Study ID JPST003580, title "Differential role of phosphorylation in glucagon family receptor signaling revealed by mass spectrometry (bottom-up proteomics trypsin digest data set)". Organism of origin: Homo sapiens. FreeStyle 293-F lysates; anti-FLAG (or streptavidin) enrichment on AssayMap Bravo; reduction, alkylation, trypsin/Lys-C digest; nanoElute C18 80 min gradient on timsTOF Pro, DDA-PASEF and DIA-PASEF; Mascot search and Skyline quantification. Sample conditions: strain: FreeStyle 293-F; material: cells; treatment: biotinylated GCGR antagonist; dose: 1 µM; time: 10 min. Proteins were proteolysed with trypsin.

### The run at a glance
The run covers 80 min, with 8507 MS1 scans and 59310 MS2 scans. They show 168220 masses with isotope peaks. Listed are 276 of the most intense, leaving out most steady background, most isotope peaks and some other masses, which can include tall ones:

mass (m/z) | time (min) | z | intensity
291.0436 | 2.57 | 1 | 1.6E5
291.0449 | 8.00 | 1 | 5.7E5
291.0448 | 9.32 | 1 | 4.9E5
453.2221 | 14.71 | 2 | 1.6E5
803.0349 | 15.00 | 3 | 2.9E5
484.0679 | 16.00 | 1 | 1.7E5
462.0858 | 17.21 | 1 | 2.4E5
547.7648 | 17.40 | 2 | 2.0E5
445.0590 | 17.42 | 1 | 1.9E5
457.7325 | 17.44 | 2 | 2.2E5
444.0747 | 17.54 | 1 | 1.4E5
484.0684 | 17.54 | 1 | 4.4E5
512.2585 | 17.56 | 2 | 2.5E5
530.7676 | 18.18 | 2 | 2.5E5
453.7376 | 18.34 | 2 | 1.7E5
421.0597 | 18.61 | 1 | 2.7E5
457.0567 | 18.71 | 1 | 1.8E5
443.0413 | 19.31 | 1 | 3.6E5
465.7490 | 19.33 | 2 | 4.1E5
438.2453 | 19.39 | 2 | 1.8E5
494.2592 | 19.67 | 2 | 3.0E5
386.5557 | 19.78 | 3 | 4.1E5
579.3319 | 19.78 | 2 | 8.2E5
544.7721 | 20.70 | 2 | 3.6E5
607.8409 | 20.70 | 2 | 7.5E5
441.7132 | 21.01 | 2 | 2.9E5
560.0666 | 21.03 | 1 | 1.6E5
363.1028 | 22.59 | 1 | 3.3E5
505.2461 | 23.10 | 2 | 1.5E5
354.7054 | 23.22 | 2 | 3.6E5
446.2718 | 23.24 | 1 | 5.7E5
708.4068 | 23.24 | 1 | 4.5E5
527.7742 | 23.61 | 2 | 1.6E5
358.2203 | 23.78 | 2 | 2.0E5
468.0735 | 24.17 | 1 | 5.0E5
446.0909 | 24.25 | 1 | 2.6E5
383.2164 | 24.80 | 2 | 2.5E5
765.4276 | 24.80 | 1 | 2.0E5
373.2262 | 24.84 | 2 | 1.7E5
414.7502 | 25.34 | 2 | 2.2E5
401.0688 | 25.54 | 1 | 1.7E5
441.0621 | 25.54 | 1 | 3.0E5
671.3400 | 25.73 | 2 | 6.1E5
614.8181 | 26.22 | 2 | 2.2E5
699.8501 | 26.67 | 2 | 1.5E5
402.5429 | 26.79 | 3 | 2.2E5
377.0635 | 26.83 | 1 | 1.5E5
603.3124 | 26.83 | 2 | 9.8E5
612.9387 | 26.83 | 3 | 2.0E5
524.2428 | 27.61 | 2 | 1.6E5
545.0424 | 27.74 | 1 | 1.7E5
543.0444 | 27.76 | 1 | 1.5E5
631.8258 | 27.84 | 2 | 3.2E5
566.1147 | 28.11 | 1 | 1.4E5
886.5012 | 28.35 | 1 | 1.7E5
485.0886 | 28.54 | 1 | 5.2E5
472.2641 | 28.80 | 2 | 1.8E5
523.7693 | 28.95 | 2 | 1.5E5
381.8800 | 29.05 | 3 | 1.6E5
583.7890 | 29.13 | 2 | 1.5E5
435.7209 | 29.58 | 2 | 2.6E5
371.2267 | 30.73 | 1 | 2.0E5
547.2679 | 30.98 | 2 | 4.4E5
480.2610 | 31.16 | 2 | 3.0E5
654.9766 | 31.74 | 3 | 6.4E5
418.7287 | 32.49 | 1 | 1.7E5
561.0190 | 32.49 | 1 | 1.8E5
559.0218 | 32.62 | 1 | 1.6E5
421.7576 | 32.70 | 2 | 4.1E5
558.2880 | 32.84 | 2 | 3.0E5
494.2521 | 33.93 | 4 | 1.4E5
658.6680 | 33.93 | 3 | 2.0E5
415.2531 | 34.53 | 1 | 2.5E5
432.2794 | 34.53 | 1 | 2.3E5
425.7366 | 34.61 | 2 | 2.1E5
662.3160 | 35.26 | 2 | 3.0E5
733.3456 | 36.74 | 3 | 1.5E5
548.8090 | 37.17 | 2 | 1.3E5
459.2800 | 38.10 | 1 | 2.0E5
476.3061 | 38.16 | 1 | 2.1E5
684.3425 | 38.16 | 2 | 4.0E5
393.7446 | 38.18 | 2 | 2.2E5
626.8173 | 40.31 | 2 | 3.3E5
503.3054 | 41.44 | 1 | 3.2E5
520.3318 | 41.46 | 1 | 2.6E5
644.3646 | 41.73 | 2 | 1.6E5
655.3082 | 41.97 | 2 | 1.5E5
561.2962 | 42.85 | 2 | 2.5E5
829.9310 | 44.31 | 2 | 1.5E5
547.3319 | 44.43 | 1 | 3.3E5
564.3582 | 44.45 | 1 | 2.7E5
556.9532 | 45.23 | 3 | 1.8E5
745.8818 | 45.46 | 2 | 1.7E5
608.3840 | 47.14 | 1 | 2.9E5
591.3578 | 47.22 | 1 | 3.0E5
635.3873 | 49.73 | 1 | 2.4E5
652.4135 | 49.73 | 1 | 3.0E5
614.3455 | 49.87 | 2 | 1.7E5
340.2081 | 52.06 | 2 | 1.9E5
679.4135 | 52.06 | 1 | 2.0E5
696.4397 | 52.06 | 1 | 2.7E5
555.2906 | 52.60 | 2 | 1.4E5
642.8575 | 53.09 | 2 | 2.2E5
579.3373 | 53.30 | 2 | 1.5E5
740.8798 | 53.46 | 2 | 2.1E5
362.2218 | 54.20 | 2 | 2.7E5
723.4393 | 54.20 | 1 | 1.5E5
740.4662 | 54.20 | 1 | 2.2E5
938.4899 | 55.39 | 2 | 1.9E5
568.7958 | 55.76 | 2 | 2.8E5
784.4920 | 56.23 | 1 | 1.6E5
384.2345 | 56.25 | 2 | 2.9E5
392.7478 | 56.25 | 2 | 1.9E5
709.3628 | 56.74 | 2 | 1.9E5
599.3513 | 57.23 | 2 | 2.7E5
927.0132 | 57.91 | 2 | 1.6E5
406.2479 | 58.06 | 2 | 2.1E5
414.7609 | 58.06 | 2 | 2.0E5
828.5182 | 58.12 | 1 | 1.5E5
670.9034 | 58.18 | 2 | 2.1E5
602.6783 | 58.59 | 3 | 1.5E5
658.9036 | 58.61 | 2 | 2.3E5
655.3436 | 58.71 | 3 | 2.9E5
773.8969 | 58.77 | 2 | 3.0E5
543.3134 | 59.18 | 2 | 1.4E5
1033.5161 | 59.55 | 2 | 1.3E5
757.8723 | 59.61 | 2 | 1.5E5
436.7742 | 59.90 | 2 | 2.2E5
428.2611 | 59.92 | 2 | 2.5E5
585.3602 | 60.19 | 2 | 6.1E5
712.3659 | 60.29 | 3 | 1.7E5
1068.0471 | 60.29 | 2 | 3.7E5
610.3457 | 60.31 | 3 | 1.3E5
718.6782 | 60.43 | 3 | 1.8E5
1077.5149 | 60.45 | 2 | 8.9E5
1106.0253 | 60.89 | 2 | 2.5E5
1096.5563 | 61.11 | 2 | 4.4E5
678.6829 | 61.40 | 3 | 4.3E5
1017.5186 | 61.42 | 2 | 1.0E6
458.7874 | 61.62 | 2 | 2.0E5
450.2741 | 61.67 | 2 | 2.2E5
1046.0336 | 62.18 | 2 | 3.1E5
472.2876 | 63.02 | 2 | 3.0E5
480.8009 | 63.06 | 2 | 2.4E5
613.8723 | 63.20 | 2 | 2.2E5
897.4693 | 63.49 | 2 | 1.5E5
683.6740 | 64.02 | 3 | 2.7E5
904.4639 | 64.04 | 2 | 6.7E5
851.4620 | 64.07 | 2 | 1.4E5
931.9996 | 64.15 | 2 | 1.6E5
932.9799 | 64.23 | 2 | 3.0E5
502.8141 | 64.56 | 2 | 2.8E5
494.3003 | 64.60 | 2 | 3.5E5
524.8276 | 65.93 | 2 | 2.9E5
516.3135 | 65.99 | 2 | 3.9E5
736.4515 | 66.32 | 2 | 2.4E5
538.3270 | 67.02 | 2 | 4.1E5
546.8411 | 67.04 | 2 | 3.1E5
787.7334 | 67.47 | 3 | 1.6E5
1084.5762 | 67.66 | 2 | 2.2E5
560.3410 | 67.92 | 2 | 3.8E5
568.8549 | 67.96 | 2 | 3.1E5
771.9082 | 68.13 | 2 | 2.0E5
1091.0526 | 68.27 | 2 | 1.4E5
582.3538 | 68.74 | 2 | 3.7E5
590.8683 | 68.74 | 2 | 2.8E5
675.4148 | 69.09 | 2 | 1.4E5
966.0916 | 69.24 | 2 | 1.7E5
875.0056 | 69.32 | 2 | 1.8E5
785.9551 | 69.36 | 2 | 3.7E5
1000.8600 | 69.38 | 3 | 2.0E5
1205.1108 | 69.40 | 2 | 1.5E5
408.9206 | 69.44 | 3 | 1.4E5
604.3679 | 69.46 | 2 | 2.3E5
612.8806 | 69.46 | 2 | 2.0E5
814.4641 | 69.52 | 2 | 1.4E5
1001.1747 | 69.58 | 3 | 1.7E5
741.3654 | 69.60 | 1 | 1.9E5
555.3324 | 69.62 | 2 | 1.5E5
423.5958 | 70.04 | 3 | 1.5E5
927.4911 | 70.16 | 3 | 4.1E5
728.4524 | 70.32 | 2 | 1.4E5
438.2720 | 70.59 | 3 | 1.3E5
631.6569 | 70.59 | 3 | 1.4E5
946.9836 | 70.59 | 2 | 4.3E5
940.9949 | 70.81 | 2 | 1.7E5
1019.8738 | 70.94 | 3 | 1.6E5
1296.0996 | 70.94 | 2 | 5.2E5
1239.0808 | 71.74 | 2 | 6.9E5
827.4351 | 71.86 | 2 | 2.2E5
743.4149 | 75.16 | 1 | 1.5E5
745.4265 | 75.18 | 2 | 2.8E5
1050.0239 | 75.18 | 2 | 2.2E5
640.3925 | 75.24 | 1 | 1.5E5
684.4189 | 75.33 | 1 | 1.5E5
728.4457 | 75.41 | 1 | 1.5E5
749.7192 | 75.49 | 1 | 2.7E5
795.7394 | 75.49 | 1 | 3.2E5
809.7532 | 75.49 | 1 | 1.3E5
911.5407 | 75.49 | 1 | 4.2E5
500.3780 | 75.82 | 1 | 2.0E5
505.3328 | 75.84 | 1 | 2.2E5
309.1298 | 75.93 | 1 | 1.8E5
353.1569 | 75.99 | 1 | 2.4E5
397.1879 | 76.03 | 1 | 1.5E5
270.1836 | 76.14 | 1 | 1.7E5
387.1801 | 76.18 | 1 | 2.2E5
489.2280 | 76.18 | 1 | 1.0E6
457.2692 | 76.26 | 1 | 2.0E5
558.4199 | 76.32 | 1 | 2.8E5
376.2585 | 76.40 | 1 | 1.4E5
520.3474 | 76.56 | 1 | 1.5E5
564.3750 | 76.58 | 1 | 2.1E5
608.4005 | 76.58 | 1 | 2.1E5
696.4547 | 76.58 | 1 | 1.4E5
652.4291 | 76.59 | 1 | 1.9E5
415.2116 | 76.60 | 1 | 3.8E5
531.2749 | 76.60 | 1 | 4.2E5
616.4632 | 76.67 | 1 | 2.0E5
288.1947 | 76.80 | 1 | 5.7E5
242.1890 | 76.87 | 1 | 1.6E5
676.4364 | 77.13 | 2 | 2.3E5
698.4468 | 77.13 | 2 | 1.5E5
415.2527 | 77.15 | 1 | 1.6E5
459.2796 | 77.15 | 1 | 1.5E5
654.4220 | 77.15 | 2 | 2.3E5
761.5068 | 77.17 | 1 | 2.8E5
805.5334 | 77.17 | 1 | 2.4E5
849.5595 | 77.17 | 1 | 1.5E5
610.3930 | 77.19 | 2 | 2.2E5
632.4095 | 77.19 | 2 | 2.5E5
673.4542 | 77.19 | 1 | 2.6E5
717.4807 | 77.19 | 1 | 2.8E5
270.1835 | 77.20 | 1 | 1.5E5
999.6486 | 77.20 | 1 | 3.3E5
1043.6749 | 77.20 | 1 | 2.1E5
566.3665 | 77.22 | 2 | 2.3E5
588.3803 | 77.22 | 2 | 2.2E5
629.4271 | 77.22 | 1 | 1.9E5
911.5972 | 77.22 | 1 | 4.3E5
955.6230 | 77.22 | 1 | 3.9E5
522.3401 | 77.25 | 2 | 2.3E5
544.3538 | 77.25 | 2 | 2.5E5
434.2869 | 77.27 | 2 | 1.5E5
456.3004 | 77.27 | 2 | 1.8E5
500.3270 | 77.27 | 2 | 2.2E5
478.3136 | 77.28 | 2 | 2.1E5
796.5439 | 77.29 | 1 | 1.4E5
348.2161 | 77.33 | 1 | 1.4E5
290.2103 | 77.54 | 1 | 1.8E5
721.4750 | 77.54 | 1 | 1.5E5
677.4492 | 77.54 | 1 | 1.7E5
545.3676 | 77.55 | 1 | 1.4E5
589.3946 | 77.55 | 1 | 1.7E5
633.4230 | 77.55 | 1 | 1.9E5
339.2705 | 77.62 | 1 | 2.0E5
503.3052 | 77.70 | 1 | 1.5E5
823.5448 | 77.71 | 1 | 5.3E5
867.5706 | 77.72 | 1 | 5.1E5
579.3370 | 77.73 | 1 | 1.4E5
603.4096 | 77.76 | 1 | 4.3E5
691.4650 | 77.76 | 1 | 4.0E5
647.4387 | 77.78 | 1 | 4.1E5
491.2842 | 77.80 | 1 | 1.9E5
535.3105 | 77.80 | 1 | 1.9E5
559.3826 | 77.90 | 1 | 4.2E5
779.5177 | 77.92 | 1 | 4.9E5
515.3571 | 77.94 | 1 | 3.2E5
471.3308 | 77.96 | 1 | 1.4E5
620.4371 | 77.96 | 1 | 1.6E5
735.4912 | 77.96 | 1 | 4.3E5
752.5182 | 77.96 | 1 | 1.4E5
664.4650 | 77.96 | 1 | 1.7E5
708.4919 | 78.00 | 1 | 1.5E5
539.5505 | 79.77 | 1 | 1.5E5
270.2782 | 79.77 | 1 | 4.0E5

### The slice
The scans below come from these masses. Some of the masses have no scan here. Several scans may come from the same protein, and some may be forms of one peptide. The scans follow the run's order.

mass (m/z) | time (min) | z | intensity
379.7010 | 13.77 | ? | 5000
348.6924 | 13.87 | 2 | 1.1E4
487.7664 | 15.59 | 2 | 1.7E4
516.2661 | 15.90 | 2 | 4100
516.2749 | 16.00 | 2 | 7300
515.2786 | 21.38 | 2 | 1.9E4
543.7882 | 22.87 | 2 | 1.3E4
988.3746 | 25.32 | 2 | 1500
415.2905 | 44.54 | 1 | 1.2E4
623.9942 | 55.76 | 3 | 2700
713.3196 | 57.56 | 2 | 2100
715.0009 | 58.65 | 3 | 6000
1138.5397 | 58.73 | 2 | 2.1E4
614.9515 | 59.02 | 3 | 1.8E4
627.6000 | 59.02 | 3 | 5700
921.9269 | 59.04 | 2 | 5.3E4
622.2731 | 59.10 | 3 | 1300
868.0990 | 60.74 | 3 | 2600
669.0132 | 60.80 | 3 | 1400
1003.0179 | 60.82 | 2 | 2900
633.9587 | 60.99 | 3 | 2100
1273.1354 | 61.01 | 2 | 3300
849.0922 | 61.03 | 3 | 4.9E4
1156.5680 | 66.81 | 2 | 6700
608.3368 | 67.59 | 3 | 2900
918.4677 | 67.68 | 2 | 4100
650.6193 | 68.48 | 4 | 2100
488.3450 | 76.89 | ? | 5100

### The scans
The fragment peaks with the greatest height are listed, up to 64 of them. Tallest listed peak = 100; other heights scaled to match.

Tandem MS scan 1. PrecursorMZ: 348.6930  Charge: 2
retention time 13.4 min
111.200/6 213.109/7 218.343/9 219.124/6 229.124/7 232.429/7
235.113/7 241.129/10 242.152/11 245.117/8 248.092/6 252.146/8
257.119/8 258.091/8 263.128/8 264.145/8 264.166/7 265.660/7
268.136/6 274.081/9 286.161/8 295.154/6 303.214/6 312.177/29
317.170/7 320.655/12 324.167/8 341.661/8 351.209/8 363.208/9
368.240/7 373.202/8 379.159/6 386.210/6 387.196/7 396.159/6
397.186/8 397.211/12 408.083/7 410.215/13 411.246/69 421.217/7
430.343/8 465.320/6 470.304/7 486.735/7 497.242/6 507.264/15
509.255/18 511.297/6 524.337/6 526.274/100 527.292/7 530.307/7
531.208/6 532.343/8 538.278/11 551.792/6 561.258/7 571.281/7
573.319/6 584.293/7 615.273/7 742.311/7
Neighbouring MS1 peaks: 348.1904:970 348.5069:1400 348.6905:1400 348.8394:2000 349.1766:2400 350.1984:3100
Assignments: none made
Top candidate: no peptide assigned

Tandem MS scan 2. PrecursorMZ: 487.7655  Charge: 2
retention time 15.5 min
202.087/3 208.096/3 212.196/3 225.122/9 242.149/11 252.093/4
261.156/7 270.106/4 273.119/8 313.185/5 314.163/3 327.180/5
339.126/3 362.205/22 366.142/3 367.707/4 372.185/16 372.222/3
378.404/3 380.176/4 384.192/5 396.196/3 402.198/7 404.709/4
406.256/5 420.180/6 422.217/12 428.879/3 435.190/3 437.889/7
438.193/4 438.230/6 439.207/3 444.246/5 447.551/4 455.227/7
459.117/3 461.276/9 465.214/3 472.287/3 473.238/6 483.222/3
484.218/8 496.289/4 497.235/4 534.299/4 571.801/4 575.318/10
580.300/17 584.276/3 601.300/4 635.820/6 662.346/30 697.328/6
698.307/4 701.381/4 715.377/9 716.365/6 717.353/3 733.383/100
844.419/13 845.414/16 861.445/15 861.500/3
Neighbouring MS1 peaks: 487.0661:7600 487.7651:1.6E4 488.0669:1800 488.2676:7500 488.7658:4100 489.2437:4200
Assignments:
225.12 b2-NH3
242.15 b2
261.16 y2
273.12 internal-ASN
313.19 b3
362.21 y3
372.19 internal-ASNV
402.20 internal-SNVT
422.22 y8-H2O++
444.25 y4-NH3
461.28 y4
497.24 b5-NH3
575.32 y5
662.35 y6
715.38 y7-H2O
716.37 y7-NH3
733.38 y7
844.42 y8-NH3
861.45 y8
Top candidate: LQASNVTNK
ID confidence: 99%

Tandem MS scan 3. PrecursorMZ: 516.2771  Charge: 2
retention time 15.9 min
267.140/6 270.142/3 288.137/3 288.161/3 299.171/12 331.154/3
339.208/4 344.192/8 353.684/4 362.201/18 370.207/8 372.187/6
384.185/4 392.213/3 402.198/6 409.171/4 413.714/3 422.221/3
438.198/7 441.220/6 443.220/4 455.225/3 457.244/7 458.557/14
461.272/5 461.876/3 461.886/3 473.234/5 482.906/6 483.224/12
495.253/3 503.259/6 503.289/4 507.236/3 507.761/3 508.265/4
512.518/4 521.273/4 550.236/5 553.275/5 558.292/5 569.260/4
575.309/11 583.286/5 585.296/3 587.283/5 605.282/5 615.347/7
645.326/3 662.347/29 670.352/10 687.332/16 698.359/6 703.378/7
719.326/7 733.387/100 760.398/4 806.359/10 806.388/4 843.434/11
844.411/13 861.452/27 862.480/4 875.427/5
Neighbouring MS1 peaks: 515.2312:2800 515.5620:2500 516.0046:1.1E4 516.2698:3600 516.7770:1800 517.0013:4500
Compared with scan 2, this peptide measures about 57.02 Da heavier. Recurring here: scan 2's y3, y4, y5, y6, y7 and y8. Moved by the same mass: that scan's b2 to 299.17, b3 to 370.21.
Assignments:
288.16 y5++
299.17 b2
344.19 y3-H2O
362.20 y3
370.21 b3
372.19 internal-ASNV
402.20 internal-SNVT
422.22 y8-H2O++
457.24 b4
461.27 y4
507.76 p-NH3++
553.28 b5-H2O
558.29 y5-NH3
575.31 y5
645.33 y6-NH3
662.35 y6
670.35 b6
733.39 y7
843.43 y8-H2O
844.41 y8-NH3
861.45 y8
Top candidate: (+57.02)-LQASNVTNK
ID confidence: 90%

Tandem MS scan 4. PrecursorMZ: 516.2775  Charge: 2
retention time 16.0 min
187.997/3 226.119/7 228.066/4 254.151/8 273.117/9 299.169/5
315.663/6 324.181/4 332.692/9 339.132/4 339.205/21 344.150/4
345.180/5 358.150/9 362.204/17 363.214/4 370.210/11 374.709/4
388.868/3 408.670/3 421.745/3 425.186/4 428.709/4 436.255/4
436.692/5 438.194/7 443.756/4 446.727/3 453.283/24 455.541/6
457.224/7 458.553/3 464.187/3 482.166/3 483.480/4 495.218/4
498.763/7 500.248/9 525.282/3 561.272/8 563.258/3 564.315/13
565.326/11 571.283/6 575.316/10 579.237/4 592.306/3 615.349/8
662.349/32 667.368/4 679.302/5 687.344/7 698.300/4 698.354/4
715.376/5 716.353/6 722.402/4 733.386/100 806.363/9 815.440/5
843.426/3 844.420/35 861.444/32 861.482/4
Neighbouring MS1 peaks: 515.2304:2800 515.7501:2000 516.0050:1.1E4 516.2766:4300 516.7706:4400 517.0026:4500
Same precursor as scan 3 and at about the same time. The peaks in common include scan 3's b2, b3, y3, y5, y6, y7 and y8.
Assignments:
273.12 internal-ASN
299.17 b2
345.18 y3-NH3
362.20 y3
370.21 b3
571.28 b5
575.32 y5
662.35 y6
715.38 y7-H2O
716.35 y7-NH3
733.39 y7
843.43 y8-H2O
844.42 y8-NH3
861.44 y8
Top candidate: (+57.02)-LQASNVTNK
ID confidence: 90%

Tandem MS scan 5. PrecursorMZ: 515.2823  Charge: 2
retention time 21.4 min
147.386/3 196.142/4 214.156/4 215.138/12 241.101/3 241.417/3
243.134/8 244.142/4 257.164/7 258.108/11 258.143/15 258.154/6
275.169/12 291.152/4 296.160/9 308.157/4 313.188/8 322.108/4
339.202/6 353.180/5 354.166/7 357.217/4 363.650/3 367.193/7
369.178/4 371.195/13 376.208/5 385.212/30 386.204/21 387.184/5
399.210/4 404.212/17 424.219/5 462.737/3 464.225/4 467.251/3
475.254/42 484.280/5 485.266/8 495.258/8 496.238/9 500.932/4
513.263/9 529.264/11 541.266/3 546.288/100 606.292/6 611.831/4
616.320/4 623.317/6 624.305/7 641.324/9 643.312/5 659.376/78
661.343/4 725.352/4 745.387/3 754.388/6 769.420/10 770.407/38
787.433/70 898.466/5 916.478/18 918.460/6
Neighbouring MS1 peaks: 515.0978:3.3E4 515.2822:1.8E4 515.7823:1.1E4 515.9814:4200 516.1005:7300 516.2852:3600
Assignments:
215.14 a2
243.13 b2
257.16 y2-H2O
258.11 internal-EQ
258.14 y2-NH3
275.17 y2
313.19 internal-QIA
353.18 b3-H2O
354.17 b3-NH3
371.20 b3
385.21 y7-H2O++
386.20 y3-H2O
387.18 y3-NH3
404.21 y3
467.25 b4-NH3
475.25 y4
484.28 b4
529.26 y5-NH3
546.29 y5
659.38 y6
769.42 y7-H2O
770.41 y7-NH3
787.43 y7
898.47 y8-H2O
916.48 y8
Top candidate: LEQIAAEQK
ID confidence: 99%

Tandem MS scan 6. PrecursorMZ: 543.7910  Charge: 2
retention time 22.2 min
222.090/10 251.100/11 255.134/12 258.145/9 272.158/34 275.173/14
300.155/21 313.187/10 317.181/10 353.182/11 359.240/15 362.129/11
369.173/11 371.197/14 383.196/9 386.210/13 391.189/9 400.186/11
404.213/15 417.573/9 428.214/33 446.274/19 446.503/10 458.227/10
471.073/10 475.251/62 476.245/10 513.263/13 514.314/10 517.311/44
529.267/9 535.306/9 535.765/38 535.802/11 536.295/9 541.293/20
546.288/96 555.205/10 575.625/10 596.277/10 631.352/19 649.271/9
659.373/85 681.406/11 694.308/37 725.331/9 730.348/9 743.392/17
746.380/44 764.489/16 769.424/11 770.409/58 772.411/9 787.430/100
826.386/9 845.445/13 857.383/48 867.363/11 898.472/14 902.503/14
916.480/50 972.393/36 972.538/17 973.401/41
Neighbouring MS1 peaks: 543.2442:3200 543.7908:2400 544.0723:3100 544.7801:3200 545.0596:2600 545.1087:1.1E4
Against scan 5, this peptide measures about 57.02 Da heavier. Shared peaks include that scan's y2, y3, y4, y5, y6, y7 and y8. Shifted by that mass: that scan's b2 to 300.16, b3 to 428.21, b4 to 541.29.
Assignments:
258.15 y2-NH3
272.16 a2
275.17 y2
300.16 b2
313.19 internal-QIA
400.19 internal-AAEQ
404.21 y3
428.21 b3
458.23 y4-NH3
475.25 y4
541.29 b4
546.29 y5
659.37 y6
769.42 y7-H2O
770.41 y7-NH3
787.43 y7
916.48 y8
Top candidate: (+57.02)-LEQIAAEQK
ID confidence: 85%

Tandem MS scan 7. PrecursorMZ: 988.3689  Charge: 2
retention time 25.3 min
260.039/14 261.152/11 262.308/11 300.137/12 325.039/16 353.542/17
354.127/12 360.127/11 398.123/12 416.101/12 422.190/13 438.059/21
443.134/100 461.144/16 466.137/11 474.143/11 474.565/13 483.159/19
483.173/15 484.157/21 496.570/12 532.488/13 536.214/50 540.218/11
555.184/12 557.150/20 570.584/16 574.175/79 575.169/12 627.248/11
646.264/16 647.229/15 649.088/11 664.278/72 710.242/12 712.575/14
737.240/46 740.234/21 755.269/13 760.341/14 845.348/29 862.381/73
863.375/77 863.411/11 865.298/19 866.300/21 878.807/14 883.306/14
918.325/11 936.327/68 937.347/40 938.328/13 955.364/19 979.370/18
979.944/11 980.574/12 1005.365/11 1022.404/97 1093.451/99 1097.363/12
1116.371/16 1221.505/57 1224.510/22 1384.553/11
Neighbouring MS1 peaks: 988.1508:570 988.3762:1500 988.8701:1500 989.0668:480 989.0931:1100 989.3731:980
Assignments:
261.15 y2
443.13 b3-H2O
461.14 b3
536.21 y4
574.18 b4-H2O
575.17 b4-NH3
646.26 y5-H2O
664.28 y5
737.24 b5-H2O
845.35 y7-NH3
862.38 y7
865.30 b6-H2O
866.30 b6-H2O isotope
883.31 b6
936.33 b7-H2O
979.37 p-H2O++
1005.37 y8-NH3
1022.40 y8
1093.45 y9
1097.36 b8-NH3
1221.51 y10
1384.55 y11
Top candidate: (+57.02)-ENC(+57.02)MYQAC(+57.02)PTQDC(+57.02)NK
ID confidence: 60%
Alternatives: E(+57.02)NC(+57.02)MYQAC(+57.02)PTQDC(+57.02)NK (10%)
These differ only in where the modification sits.

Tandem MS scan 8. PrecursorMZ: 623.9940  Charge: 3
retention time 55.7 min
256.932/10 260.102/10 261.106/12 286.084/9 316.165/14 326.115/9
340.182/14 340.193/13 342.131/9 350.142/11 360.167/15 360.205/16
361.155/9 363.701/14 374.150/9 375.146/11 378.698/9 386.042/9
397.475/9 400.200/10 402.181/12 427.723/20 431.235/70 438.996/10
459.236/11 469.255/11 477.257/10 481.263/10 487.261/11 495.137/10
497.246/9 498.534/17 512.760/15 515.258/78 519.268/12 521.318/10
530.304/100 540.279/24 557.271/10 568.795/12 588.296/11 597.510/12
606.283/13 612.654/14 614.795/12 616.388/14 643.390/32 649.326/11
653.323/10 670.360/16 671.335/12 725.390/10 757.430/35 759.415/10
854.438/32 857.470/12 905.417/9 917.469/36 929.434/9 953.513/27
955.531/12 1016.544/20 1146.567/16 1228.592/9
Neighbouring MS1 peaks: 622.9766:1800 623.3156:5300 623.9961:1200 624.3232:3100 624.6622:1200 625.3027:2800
Assignments:
360.21 y3
374.15 internal-VC(+57.02)N
402.18 b3
427.72 b7++
431.24 y4
459.24 y8++
477.26 b8++
497.25 b4-H2O
515.26 b4
530.30 y5
557.27 b9++
643.39 y6
725.39 b6
757.43 y7
854.44 b7
917.47 y8
953.51 b8
1016.54 y9
Top candidate: HTYLPLEVC(+57.02)NIVAGQR
ID confidence: 99%

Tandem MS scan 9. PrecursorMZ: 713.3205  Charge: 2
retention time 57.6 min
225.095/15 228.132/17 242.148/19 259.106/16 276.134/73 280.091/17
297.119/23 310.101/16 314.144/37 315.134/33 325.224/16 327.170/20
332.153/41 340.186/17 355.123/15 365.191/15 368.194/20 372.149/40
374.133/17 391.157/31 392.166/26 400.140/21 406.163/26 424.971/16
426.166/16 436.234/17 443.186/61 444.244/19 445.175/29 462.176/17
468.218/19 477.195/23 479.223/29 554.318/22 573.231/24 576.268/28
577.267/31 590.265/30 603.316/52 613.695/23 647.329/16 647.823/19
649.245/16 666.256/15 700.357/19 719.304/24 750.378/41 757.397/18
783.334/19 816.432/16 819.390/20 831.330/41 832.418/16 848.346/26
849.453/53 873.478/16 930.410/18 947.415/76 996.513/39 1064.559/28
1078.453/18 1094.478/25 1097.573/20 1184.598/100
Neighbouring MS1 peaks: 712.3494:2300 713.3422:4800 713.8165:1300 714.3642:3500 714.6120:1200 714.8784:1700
Assignments:
314.14 y3-H2O
315.13 y3-NH3
332.15 y3
355.12 b3-NH3
372.15 b3
406.16 internal-FEE
426.17 b4-NH3
443.19 b4
477.20 internal-AFEE
479.22 y4
573.23 b5-NH3
590.27 b5
719.30 b6
831.33 b7-NH3
848.35 b7
947.42 b8
1094.48 b9
Top candidate: NEQAFEEVFQNA
ID confidence: 99%

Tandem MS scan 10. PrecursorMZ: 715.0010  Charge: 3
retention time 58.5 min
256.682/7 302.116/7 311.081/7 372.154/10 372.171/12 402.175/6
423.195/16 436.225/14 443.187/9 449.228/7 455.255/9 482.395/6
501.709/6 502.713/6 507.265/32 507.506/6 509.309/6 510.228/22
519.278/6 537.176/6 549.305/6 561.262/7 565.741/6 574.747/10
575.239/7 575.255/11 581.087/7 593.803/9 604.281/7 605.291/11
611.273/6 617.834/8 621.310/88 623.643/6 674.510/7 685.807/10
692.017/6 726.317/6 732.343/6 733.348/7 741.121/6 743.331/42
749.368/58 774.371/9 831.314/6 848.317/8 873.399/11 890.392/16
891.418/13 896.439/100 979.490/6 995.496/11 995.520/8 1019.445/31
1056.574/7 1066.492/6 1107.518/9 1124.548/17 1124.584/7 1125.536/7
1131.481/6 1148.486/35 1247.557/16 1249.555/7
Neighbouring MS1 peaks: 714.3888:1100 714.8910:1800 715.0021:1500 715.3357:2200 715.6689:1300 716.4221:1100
Assignments:
372.15 internal-NEQ
372.17 b6++
436.23 y3
443.19 internal-NEQA
501.71 b8-NH3++
507.27 y4
510.23 b8++
565.74 b9-H2O++
574.75 b9++
604.28 y5-NH3
621.31 y5
732.34 y6-NH3
743.33 b6
749.37 y6
890.39 b7
896.44 y7
995.50 y8
1019.45 b8
1107.52 y9-NH3
1124.55 y9
1148.49 b9
1247.56 b10
Top candidate: (+57.02)-DKNEQAFEEVFQNANFR
ID confidence: 20%
Alternatives: D(+57.02)KNEQAFEEVFQNANFR (15%); DKNE(+57.02)QAFEEVFQNANFR (10%); DK(+57.02)NEQAFEEVFQNANFR (5%)
These differ only in where the modification sits.

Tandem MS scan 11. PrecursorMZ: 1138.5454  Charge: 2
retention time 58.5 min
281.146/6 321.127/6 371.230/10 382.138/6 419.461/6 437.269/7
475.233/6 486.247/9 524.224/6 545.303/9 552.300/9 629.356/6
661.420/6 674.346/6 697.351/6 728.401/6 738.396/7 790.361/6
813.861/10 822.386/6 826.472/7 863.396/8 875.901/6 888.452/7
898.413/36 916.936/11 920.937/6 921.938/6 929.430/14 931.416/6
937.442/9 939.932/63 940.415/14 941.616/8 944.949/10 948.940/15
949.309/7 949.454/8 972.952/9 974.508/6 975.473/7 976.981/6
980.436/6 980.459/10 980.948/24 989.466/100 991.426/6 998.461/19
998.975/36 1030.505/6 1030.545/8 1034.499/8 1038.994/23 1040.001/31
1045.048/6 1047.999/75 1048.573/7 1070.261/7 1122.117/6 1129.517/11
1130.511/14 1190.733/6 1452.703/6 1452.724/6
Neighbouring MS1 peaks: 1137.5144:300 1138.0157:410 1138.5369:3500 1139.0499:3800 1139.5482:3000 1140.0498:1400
Assignments:
281.15 y2
371.23 internal-VATV
552.30 y5
738.40 y7
898.41 b17++
916.94 y17++
929.43 b9
939.93 b18-H2O++
940.42 b18-NH3++
948.94 b18++
989.47 b19-H2O++
998.46 b19++
1030.51 y19++
1038.99 b20-H2O++
1048.00 b20++
1129.52 p-H2O++
Top candidate: SENLGQGDKPDYFSSVATVVY
ID confidence: 50%

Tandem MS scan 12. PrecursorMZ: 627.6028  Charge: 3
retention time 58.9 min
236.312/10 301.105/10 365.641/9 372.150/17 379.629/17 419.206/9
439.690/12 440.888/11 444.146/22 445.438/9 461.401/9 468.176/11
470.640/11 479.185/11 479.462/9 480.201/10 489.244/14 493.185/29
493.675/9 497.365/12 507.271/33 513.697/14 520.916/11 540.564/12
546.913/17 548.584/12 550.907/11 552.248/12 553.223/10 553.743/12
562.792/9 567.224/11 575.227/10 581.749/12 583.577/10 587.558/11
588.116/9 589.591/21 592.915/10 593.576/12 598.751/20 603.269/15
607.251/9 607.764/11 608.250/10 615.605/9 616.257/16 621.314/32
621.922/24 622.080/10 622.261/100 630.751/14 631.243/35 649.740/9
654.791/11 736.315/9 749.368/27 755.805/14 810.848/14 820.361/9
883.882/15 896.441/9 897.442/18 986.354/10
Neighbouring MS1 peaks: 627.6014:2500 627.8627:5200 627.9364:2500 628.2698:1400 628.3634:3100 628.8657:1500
Assignments:
372.15 b3
419.21 y3-NH3
489.24 internal-VFQN
507.27 y4
581.75 y9++
589.59 y14+++
621.31 y5
621.92 p-NH3+++
749.37 y6
810.85 y13-NH3++
883.88 y14++
896.44 y7
Top candidate: NEQAFEEVFQNANFR plus a calcium ion in place of two protons (+37.947 Da), site not determined
ID confidence: 90%

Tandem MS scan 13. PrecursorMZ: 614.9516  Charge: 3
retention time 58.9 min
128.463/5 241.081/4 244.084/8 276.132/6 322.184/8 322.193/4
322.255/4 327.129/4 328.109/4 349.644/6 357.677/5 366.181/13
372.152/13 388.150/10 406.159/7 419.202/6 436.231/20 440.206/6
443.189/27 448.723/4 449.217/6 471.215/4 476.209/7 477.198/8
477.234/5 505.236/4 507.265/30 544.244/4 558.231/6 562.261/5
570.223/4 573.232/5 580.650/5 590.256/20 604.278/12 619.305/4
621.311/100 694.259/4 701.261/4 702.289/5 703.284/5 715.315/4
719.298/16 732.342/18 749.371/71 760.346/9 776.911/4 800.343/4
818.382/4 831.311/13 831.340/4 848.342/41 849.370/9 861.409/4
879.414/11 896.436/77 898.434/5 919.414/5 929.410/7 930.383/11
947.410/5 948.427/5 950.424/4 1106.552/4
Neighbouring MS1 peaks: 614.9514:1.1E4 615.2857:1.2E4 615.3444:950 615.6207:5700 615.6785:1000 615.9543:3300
Relative to scan 12, the neutral mass is about 37.95 Da lighter. Shared peaks include scan 12's b3, y4, y5, y6 and y7.
Assignments:
276.13 internal-FQ
322.18 y2
372.15 b3
388.15 internal-FEE-H2O
406.16 internal-FEE
419.20 y3-NH3
436.23 y3
440.21 y7-NH3++
443.19 b4
448.72 y7++
477.20 internal-AFEE
507.27 y4
562.26 a5
573.23 b5-NH3
590.26 b5
604.28 y5-NH3
621.31 y5
719.30 b6
732.34 y6-NH3
749.37 y6
831.31 b7-NH3
848.34 b7
879.41 y7-NH3
896.44 y7
919.41 a8
930.38 b8-NH3
947.41 b8
Top candidate: NEQAFEEVFQNANFR
ID confidence: 99%

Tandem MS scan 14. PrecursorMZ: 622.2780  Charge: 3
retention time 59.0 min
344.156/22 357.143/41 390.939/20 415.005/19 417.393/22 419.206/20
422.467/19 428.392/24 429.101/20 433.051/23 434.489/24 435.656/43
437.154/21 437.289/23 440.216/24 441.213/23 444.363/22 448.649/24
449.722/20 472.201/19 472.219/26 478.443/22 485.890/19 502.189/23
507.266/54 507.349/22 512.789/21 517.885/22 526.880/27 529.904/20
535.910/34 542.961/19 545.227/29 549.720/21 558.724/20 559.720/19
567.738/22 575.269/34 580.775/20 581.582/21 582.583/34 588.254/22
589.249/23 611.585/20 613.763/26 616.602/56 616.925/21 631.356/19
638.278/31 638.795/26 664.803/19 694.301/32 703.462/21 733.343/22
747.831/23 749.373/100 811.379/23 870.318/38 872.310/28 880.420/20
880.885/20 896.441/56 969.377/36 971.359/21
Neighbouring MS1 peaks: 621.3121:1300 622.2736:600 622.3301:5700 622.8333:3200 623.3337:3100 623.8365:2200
Assignments:
344.16 a3
419.21 y3-NH3
440.22 y7-NH3++
507.27 y4
616.60 p-NH3+++
638.28 y10++
749.37 y6
811.38 y13++
870.32 b7
896.44 y7
969.38 b8
Top candidate: NEQAFEEVFQNANFR + a sodium ion in place of a proton (+21.982 Da) (site open)
ID confidence: 30%

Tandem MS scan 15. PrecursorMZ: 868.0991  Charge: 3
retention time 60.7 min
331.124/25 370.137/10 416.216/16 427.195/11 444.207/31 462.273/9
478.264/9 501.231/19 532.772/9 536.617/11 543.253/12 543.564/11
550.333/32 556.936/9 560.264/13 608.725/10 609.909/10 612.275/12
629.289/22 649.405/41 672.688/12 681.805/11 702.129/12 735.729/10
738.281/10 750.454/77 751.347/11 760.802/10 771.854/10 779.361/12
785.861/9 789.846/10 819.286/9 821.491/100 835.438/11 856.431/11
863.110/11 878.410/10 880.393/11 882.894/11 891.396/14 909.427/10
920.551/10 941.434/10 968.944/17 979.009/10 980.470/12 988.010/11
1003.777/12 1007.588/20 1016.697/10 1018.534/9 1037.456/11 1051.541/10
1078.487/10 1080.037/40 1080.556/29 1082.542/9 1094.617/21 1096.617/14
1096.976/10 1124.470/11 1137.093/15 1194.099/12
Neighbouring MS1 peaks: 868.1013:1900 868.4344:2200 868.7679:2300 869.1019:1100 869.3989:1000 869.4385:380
Assignments:
331.12 b3
416.22 a4
444.21 b4
501.23 b5
550.33 y4
629.29 b6
649.41 y5
750.45 y6
789.85 b14-NH3++
821.49 y7
882.89 b16-NH3++
891.40 b16++
920.55 y8
968.94 b18-NH3++
1007.59 y9
1051.54 y18++
1080.04 y19++
1094.62 y10
Top candidate: SENLGQGDKPD(+57.02)YFSSVATVVYLR
ID confidence: 30%
Alternatives: SENLGQGD(+57.02)KPDYFSSVATVVYLR (30%); SENLGQGDK(+57.02)PDYFSSVATVVYLR (10%)
These differ only in where the modification sits.

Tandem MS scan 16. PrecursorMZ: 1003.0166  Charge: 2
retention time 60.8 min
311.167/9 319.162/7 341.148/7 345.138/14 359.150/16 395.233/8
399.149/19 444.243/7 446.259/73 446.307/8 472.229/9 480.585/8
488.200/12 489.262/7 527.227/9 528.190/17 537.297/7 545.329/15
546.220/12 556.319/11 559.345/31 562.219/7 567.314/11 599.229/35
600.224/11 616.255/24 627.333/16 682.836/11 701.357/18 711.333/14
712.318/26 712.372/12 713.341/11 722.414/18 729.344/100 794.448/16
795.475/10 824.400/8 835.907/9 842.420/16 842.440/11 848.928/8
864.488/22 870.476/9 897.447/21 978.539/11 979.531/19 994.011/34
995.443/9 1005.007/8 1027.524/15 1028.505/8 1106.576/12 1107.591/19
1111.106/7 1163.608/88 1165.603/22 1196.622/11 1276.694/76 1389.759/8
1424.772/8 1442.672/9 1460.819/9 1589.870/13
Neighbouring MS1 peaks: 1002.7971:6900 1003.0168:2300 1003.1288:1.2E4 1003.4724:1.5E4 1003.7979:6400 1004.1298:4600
Assignments:
345.14 b3
399.15 b4-NH3
446.26 y4
528.19 b5-NH3
559.35 y5
599.23 b6-NH3
616.26 b6
711.33 b7-H2O
712.32 b7-NH3
722.41 y6
729.34 b7
824.40 b8-H2O
842.42 b8
864.49 y8
978.54 y9
994.01 p-H2O++
1027.52 b10
1106.58 y10
1163.61 y11
1276.69 y12
1389.76 y13
1460.82 y14
1589.87 y15
Top candidate: QESAEAILGQNAAYLGELK
ID confidence: 99%

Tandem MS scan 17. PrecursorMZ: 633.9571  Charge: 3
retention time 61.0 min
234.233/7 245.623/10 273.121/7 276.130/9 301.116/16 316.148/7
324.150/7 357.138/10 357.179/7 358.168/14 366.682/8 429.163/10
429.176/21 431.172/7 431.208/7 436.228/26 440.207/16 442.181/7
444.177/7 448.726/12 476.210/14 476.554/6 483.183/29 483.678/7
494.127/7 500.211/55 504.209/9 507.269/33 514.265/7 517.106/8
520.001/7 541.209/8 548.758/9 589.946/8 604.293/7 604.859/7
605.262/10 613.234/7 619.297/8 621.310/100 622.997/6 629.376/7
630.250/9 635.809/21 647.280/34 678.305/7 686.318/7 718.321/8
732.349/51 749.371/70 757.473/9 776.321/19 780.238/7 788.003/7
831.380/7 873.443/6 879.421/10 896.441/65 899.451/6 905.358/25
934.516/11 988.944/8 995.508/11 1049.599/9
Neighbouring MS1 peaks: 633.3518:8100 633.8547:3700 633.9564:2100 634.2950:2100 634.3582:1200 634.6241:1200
Relative to scan 13, the neutral mass is about 57.02 Da heavier. Shared peaks include that scan's y3, y4, y5, y6, y7 and y7++. Moved by the same mass: that scan's b3 to 429.18, b4 to 500.21, b5 to 647.28, b6 to 776.32, b7 to 905.36.
Assignments:
245.62 y4-NH3++
273.12 a2
301.12 b2
429.18 b3
436.23 y3
440.21 y7-NH3++
448.73 y7++
483.18 b4-NH3
500.21 b4
507.27 y4
604.29 y5-NH3
621.31 y5
630.25 b5-NH3
647.28 b5
732.35 y6-NH3
749.37 y6
776.32 b6
879.42 y7-NH3
896.44 y7
905.36 b7
995.51 y8
Top candidate: (+57.02)-NEQAFEEVFQNANFR
ID confidence: 70%

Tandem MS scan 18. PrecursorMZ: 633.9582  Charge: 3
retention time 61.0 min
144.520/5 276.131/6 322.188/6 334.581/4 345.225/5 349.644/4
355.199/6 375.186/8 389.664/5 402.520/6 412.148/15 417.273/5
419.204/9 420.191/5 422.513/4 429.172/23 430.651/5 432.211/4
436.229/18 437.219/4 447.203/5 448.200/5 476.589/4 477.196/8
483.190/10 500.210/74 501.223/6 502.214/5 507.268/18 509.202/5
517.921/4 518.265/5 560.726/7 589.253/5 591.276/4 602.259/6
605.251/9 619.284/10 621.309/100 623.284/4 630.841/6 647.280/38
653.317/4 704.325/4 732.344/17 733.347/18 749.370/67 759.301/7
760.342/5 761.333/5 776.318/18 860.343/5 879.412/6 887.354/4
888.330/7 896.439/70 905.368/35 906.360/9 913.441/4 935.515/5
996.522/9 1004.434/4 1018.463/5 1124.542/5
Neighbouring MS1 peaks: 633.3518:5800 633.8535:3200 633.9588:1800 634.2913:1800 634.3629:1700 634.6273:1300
Relative to scan 13, this peptide measures about 57.02 Da heavier. The peaks in common include scan 13's y2, y3, y4, y5, y6 and y7. Moved by the same mass: scan 13's b3 to 429.17, b4 to 500.21, b5 to 647.28, b6 to 776.32, b7 to 905.37.
Assignments:
322.19 y2
375.19 y6++
412.15 b3-NH3
419.20 y3-NH3
429.17 b3
436.23 y3
477.20 internal-AFEE
483.19 b4-NH3
500.21 b4
507.27 y4
619.28 a5
621.31 y5
647.28 b5
732.34 y6-NH3
749.37 y6
759.30 b6-NH3
776.32 b6
879.41 y7-NH3
887.35 b7-H2O
888.33 b7-NH3
896.44 y7
905.37 b7
1004.43 b8
1124.54 y9
Top candidate: (+57.02)-NEQAFEEVFQNANFR
ID confidence: 70%

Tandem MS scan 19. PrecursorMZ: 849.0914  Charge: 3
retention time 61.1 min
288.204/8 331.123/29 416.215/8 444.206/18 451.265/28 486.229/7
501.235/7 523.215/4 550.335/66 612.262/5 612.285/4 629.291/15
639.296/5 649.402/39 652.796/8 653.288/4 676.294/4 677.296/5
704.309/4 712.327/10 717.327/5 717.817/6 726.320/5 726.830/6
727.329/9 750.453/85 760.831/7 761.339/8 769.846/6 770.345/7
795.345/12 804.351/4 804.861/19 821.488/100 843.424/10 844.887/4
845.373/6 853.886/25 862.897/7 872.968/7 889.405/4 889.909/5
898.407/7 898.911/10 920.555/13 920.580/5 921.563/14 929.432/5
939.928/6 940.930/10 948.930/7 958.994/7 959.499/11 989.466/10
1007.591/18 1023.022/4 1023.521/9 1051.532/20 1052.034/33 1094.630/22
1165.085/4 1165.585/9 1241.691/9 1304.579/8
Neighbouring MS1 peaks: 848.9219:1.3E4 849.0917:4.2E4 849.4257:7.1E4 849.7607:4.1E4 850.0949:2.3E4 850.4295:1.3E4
Assignments:
288.20 y2
331.12 b3
416.22 a4
444.21 b4
451.27 y3
501.24 b5
550.34 y4
612.26 b6-NH3
629.29 b6
649.40 y5
652.80 b12++
717.33 b13-H2O++
717.82 b13-NH3++
726.32 b13++
750.45 y6
760.83 b14-H2O++
761.34 b14-NH3++
769.85 b14++
770.35 b14++ isotope
804.35 b15-H2O++
821.49 y7
843.42 p-NH3+++
853.89 b16-H2O++
862.90 b16++
872.97 y15++
889.41 b17-H2O++
889.91 b17-NH3++
898.41 b17++
898.91 b17++ isotope
920.56 y8
921.56 y8 isotope
929.43 b9
939.93 b18-H2O++
948.93 b18++
958.99 y17++
959.50 y17++ isotope
989.47 b19-H2O++
1007.59 y9
1023.02 y18++
1023.52 y18++ isotope
1051.53 y19++
1052.03 y19++ isotope
1094.63 y10
1165.09 y21++
1165.59 y21++ isotope
1241.69 y11
1304.58 b12
Top candidate: SENLGQGDKPDYFSSVATVVYLR
ID confidence: 99%

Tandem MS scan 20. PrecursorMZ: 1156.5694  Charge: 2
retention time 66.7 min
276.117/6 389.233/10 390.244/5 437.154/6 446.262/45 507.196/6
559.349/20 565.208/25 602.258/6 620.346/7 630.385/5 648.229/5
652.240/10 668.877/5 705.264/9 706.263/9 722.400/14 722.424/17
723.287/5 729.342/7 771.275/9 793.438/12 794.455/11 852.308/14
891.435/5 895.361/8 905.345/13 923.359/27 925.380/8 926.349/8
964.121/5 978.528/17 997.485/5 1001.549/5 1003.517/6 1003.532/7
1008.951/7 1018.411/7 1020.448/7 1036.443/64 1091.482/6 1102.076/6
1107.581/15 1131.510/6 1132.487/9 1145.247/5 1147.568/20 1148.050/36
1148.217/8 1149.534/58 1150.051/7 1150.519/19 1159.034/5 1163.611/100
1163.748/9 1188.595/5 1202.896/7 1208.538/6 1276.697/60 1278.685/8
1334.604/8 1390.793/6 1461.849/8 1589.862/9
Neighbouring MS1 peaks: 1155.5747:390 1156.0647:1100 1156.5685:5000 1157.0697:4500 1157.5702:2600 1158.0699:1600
Relative to scan 16, this peptide measures about 307.11 Da heavier. Recurring here: scan 16's y4, y5, y6, y9, y11, y12 and y15. Shifted by that mass: scan 16's b3 to 652.24 (b5 here), b6 to 923.36 (b8 here), b7 to 1036.44 (b9 here), b8 to 1149.53 (b10 here), b10 to 1334.60 (b12 here).
Assignments:
389.23 y3
446.26 y4
559.35 y5
565.21 b4
652.24 b5
705.26 b6-H2O
706.26 b6-NH3
722.40 y6
723.29 b6
793.44 y7
852.31 b7
895.36 a8
905.35 b8-H2O
923.36 b8
978.53 y9
1036.44 b9
1131.51 b10-H2O
1132.49 b10-NH3
1147.57 p-H2O++
1148.05 p-NH3++
1149.53 b10
1163.61 y11
1276.70 y12
1334.60 b12
1589.86 y15
Top candidate: C(+57.02)FQESAEAILGQNAAYLGELK
ID confidence: 99%

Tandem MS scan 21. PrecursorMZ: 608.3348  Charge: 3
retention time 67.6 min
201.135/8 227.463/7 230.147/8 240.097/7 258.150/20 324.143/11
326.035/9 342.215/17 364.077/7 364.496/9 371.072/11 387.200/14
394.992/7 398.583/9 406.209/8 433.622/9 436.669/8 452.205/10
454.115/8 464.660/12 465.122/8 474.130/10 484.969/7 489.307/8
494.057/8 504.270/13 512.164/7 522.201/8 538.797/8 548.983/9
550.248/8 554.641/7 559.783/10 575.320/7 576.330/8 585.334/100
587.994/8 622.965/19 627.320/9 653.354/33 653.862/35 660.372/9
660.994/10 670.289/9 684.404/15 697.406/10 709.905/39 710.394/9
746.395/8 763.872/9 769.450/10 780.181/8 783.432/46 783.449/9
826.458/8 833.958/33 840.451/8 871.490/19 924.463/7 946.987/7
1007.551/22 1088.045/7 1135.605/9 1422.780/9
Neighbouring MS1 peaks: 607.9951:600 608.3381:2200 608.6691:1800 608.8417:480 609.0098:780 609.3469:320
Assignments:
230.15 a2
258.15 b2
324.14 internal-HW
342.22 y3-NH3
387.20 b3-H2O
452.21 internal-QHW
504.27 y8++
559.78 y9-NH3++
575.32 b5
585.33 y5
653.35 y11++
684.40 y6
709.91 y12++
783.43 y13++
833.96 y14++
1007.55 y8
1135.61 y9
Top candidate: (+57.02)-VTFLGLQHWVPELAR
ID confidence: 80%

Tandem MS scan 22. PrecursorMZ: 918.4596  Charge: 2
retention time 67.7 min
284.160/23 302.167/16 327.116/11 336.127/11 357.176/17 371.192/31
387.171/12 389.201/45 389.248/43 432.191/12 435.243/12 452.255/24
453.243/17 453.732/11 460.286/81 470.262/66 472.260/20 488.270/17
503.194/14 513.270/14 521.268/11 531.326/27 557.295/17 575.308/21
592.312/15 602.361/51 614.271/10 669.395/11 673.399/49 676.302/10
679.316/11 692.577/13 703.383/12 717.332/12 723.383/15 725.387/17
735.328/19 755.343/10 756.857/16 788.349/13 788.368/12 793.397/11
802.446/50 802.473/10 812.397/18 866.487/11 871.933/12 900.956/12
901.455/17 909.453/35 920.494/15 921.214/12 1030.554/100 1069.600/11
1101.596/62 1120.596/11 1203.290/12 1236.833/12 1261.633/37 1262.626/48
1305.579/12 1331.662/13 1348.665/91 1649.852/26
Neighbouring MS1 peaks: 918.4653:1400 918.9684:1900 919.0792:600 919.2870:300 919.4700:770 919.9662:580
Assignments:
284.16 b3-H2O
302.17 b3
371.19 b4-H2O
389.20 b4
389.25 y3
432.19 internal-SC(+57.02)AL
460.29 y4
470.26 b5-H2O
488.27 b5
531.33 y5
557.30 b6-H2O
575.31 b6
602.36 y6
673.40 y7
717.33 b7-H2O
735.33 b7
788.37 b8-H2O
802.45 y8
901.46 b9-H2O
909.45 p-H2O++
1030.55 y10
1101.60 y11
1261.63 y12
1262.63 y12 isotope
1305.58 b13
1348.67 y13
Top candidate: LTSSVSC(+57.02)ALDEAAAALTR
ID confidence: 99%

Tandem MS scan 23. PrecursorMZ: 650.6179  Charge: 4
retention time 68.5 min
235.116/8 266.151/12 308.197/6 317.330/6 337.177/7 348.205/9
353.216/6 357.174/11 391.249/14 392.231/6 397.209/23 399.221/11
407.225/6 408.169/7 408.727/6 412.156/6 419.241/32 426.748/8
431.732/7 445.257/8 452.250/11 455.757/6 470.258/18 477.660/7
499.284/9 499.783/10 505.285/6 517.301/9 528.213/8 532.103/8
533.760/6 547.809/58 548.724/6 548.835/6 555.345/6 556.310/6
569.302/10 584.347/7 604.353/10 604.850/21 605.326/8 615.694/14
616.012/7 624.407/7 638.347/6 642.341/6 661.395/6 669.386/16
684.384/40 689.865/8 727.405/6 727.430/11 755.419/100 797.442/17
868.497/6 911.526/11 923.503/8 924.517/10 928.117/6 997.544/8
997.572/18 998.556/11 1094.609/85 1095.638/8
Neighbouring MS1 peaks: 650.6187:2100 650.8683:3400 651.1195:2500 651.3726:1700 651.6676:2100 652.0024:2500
Assignments:
266.15 internal-PPA
308.20 internal-LPP
348.21 internal-PHL
353.22 internal-APAL
391.25 a4
397.21 internal-PALD
399.22 y7++
419.24 b4
426.75 b9++
445.26 internal-PHLP
499.28 y9++
499.78 y9++ isotope
547.81 y10++
604.35 y11++
615.69 y18+++
669.39 y5
684.38 b7
727.43 a8
755.42 b8
797.44 y7
923.50 b10
997.54 y9
1094.61 y10
Top candidate: APHLPPAAPALDGALLPSLGALHFPR
ID confidence: 90%

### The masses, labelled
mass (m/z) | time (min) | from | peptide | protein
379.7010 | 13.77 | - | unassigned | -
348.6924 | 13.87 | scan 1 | unassigned | -
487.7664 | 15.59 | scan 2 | LQASNVTNK | RALY
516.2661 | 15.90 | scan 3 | (+57.02)-LQASNVTNK | RALY
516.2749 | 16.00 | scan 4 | (+57.02)-LQASNVTNK | RALY
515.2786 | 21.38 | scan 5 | LEQIAAEQK | RALY
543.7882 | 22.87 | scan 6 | (+57.02)-LEQIAAEQK | RALY
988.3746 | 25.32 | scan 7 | (+57.02)-ENC(+57.02)MYQAC(+57.02)PTQDC(+57.02)NK (uncertain) | RPA1, if the peptide is right
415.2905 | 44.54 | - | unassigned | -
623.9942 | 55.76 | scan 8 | HTYLPLEVC(+57.02)NIVAGQR | AGO2 (or a close relative)
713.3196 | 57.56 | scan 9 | NEQAFEEVFQNA | RPA1
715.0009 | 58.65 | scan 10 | (+57.02)-DKNEQAFEEVFQNANFR (only a guess) | RPA1, if the peptide is right
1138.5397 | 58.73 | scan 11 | SENLGQGDKPDYFSSVATVVY (only a guess) | RPA1, if the peptide is right
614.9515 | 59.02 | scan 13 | NEQAFEEVFQNANFR | RPA1
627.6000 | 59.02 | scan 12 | NEQAFEEVFQNANFR, carrying a calcium ion in place of two protons (+37.947 Da) at an undetermined site | RPA1
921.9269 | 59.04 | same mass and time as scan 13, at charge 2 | NEQAFEEVFQNANFR | RPA1
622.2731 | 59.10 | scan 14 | NEQAFEEVFQNANFR, carrying a sodium ion in place of a proton (+21.982 Da) at an undetermined site (only a guess) | RPA1, if the peptide is right
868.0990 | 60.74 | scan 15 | SENLGQGDKPD(+57.02)YFSSVATVVYLR (only a guess) | RPA1, if the peptide is right
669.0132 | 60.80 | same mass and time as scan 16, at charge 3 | QESAEAILGQNAAYLGELK | RPA1
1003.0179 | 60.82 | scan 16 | QESAEAILGQNAAYLGELK | RPA1
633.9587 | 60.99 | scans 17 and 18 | (+57.02)-NEQAFEEVFQNANFR (uncertain) | RPA1, if the peptide is right
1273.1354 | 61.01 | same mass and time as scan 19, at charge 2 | SENLGQGDKPDYFSSVATVVYLR | RPA1
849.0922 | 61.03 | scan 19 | SENLGQGDKPDYFSSVATVVYLR | RPA1
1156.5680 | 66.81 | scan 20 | C(+57.02)FQESAEAILGQNAAYLGELK | RPA1
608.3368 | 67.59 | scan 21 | (+57.02)-VTFLGLQHWVPELAR (uncertain) | MFGE8, if the peptide is right
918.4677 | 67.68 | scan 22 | LTSSVSC(+57.02)ALDEAAAALTR | ANKHD1 (or a close relative)
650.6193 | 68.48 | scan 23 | APHLPPAAPALDGALLPSLGALHFPR | FBRSL1
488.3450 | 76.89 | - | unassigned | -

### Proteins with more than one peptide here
- Scans 2, 3, 4, 5 and 6: 2 peptides of RNA-binding protein Raly (RALY, Q9UKM9). These scans cover residues 5-13 and 208-216 of its 306 residues.
- Scans 9, 12, 13, 16, 19 and 20: 5 peptides of Replication protein A 70 kDa DNA-binding subunit (RPA1, P27694). These scans cover residues 450-472, 531-551 and 554-568 of its 616 residues. Scans 7, 10, 11, 14, 15, 17 and 18 may belong here too.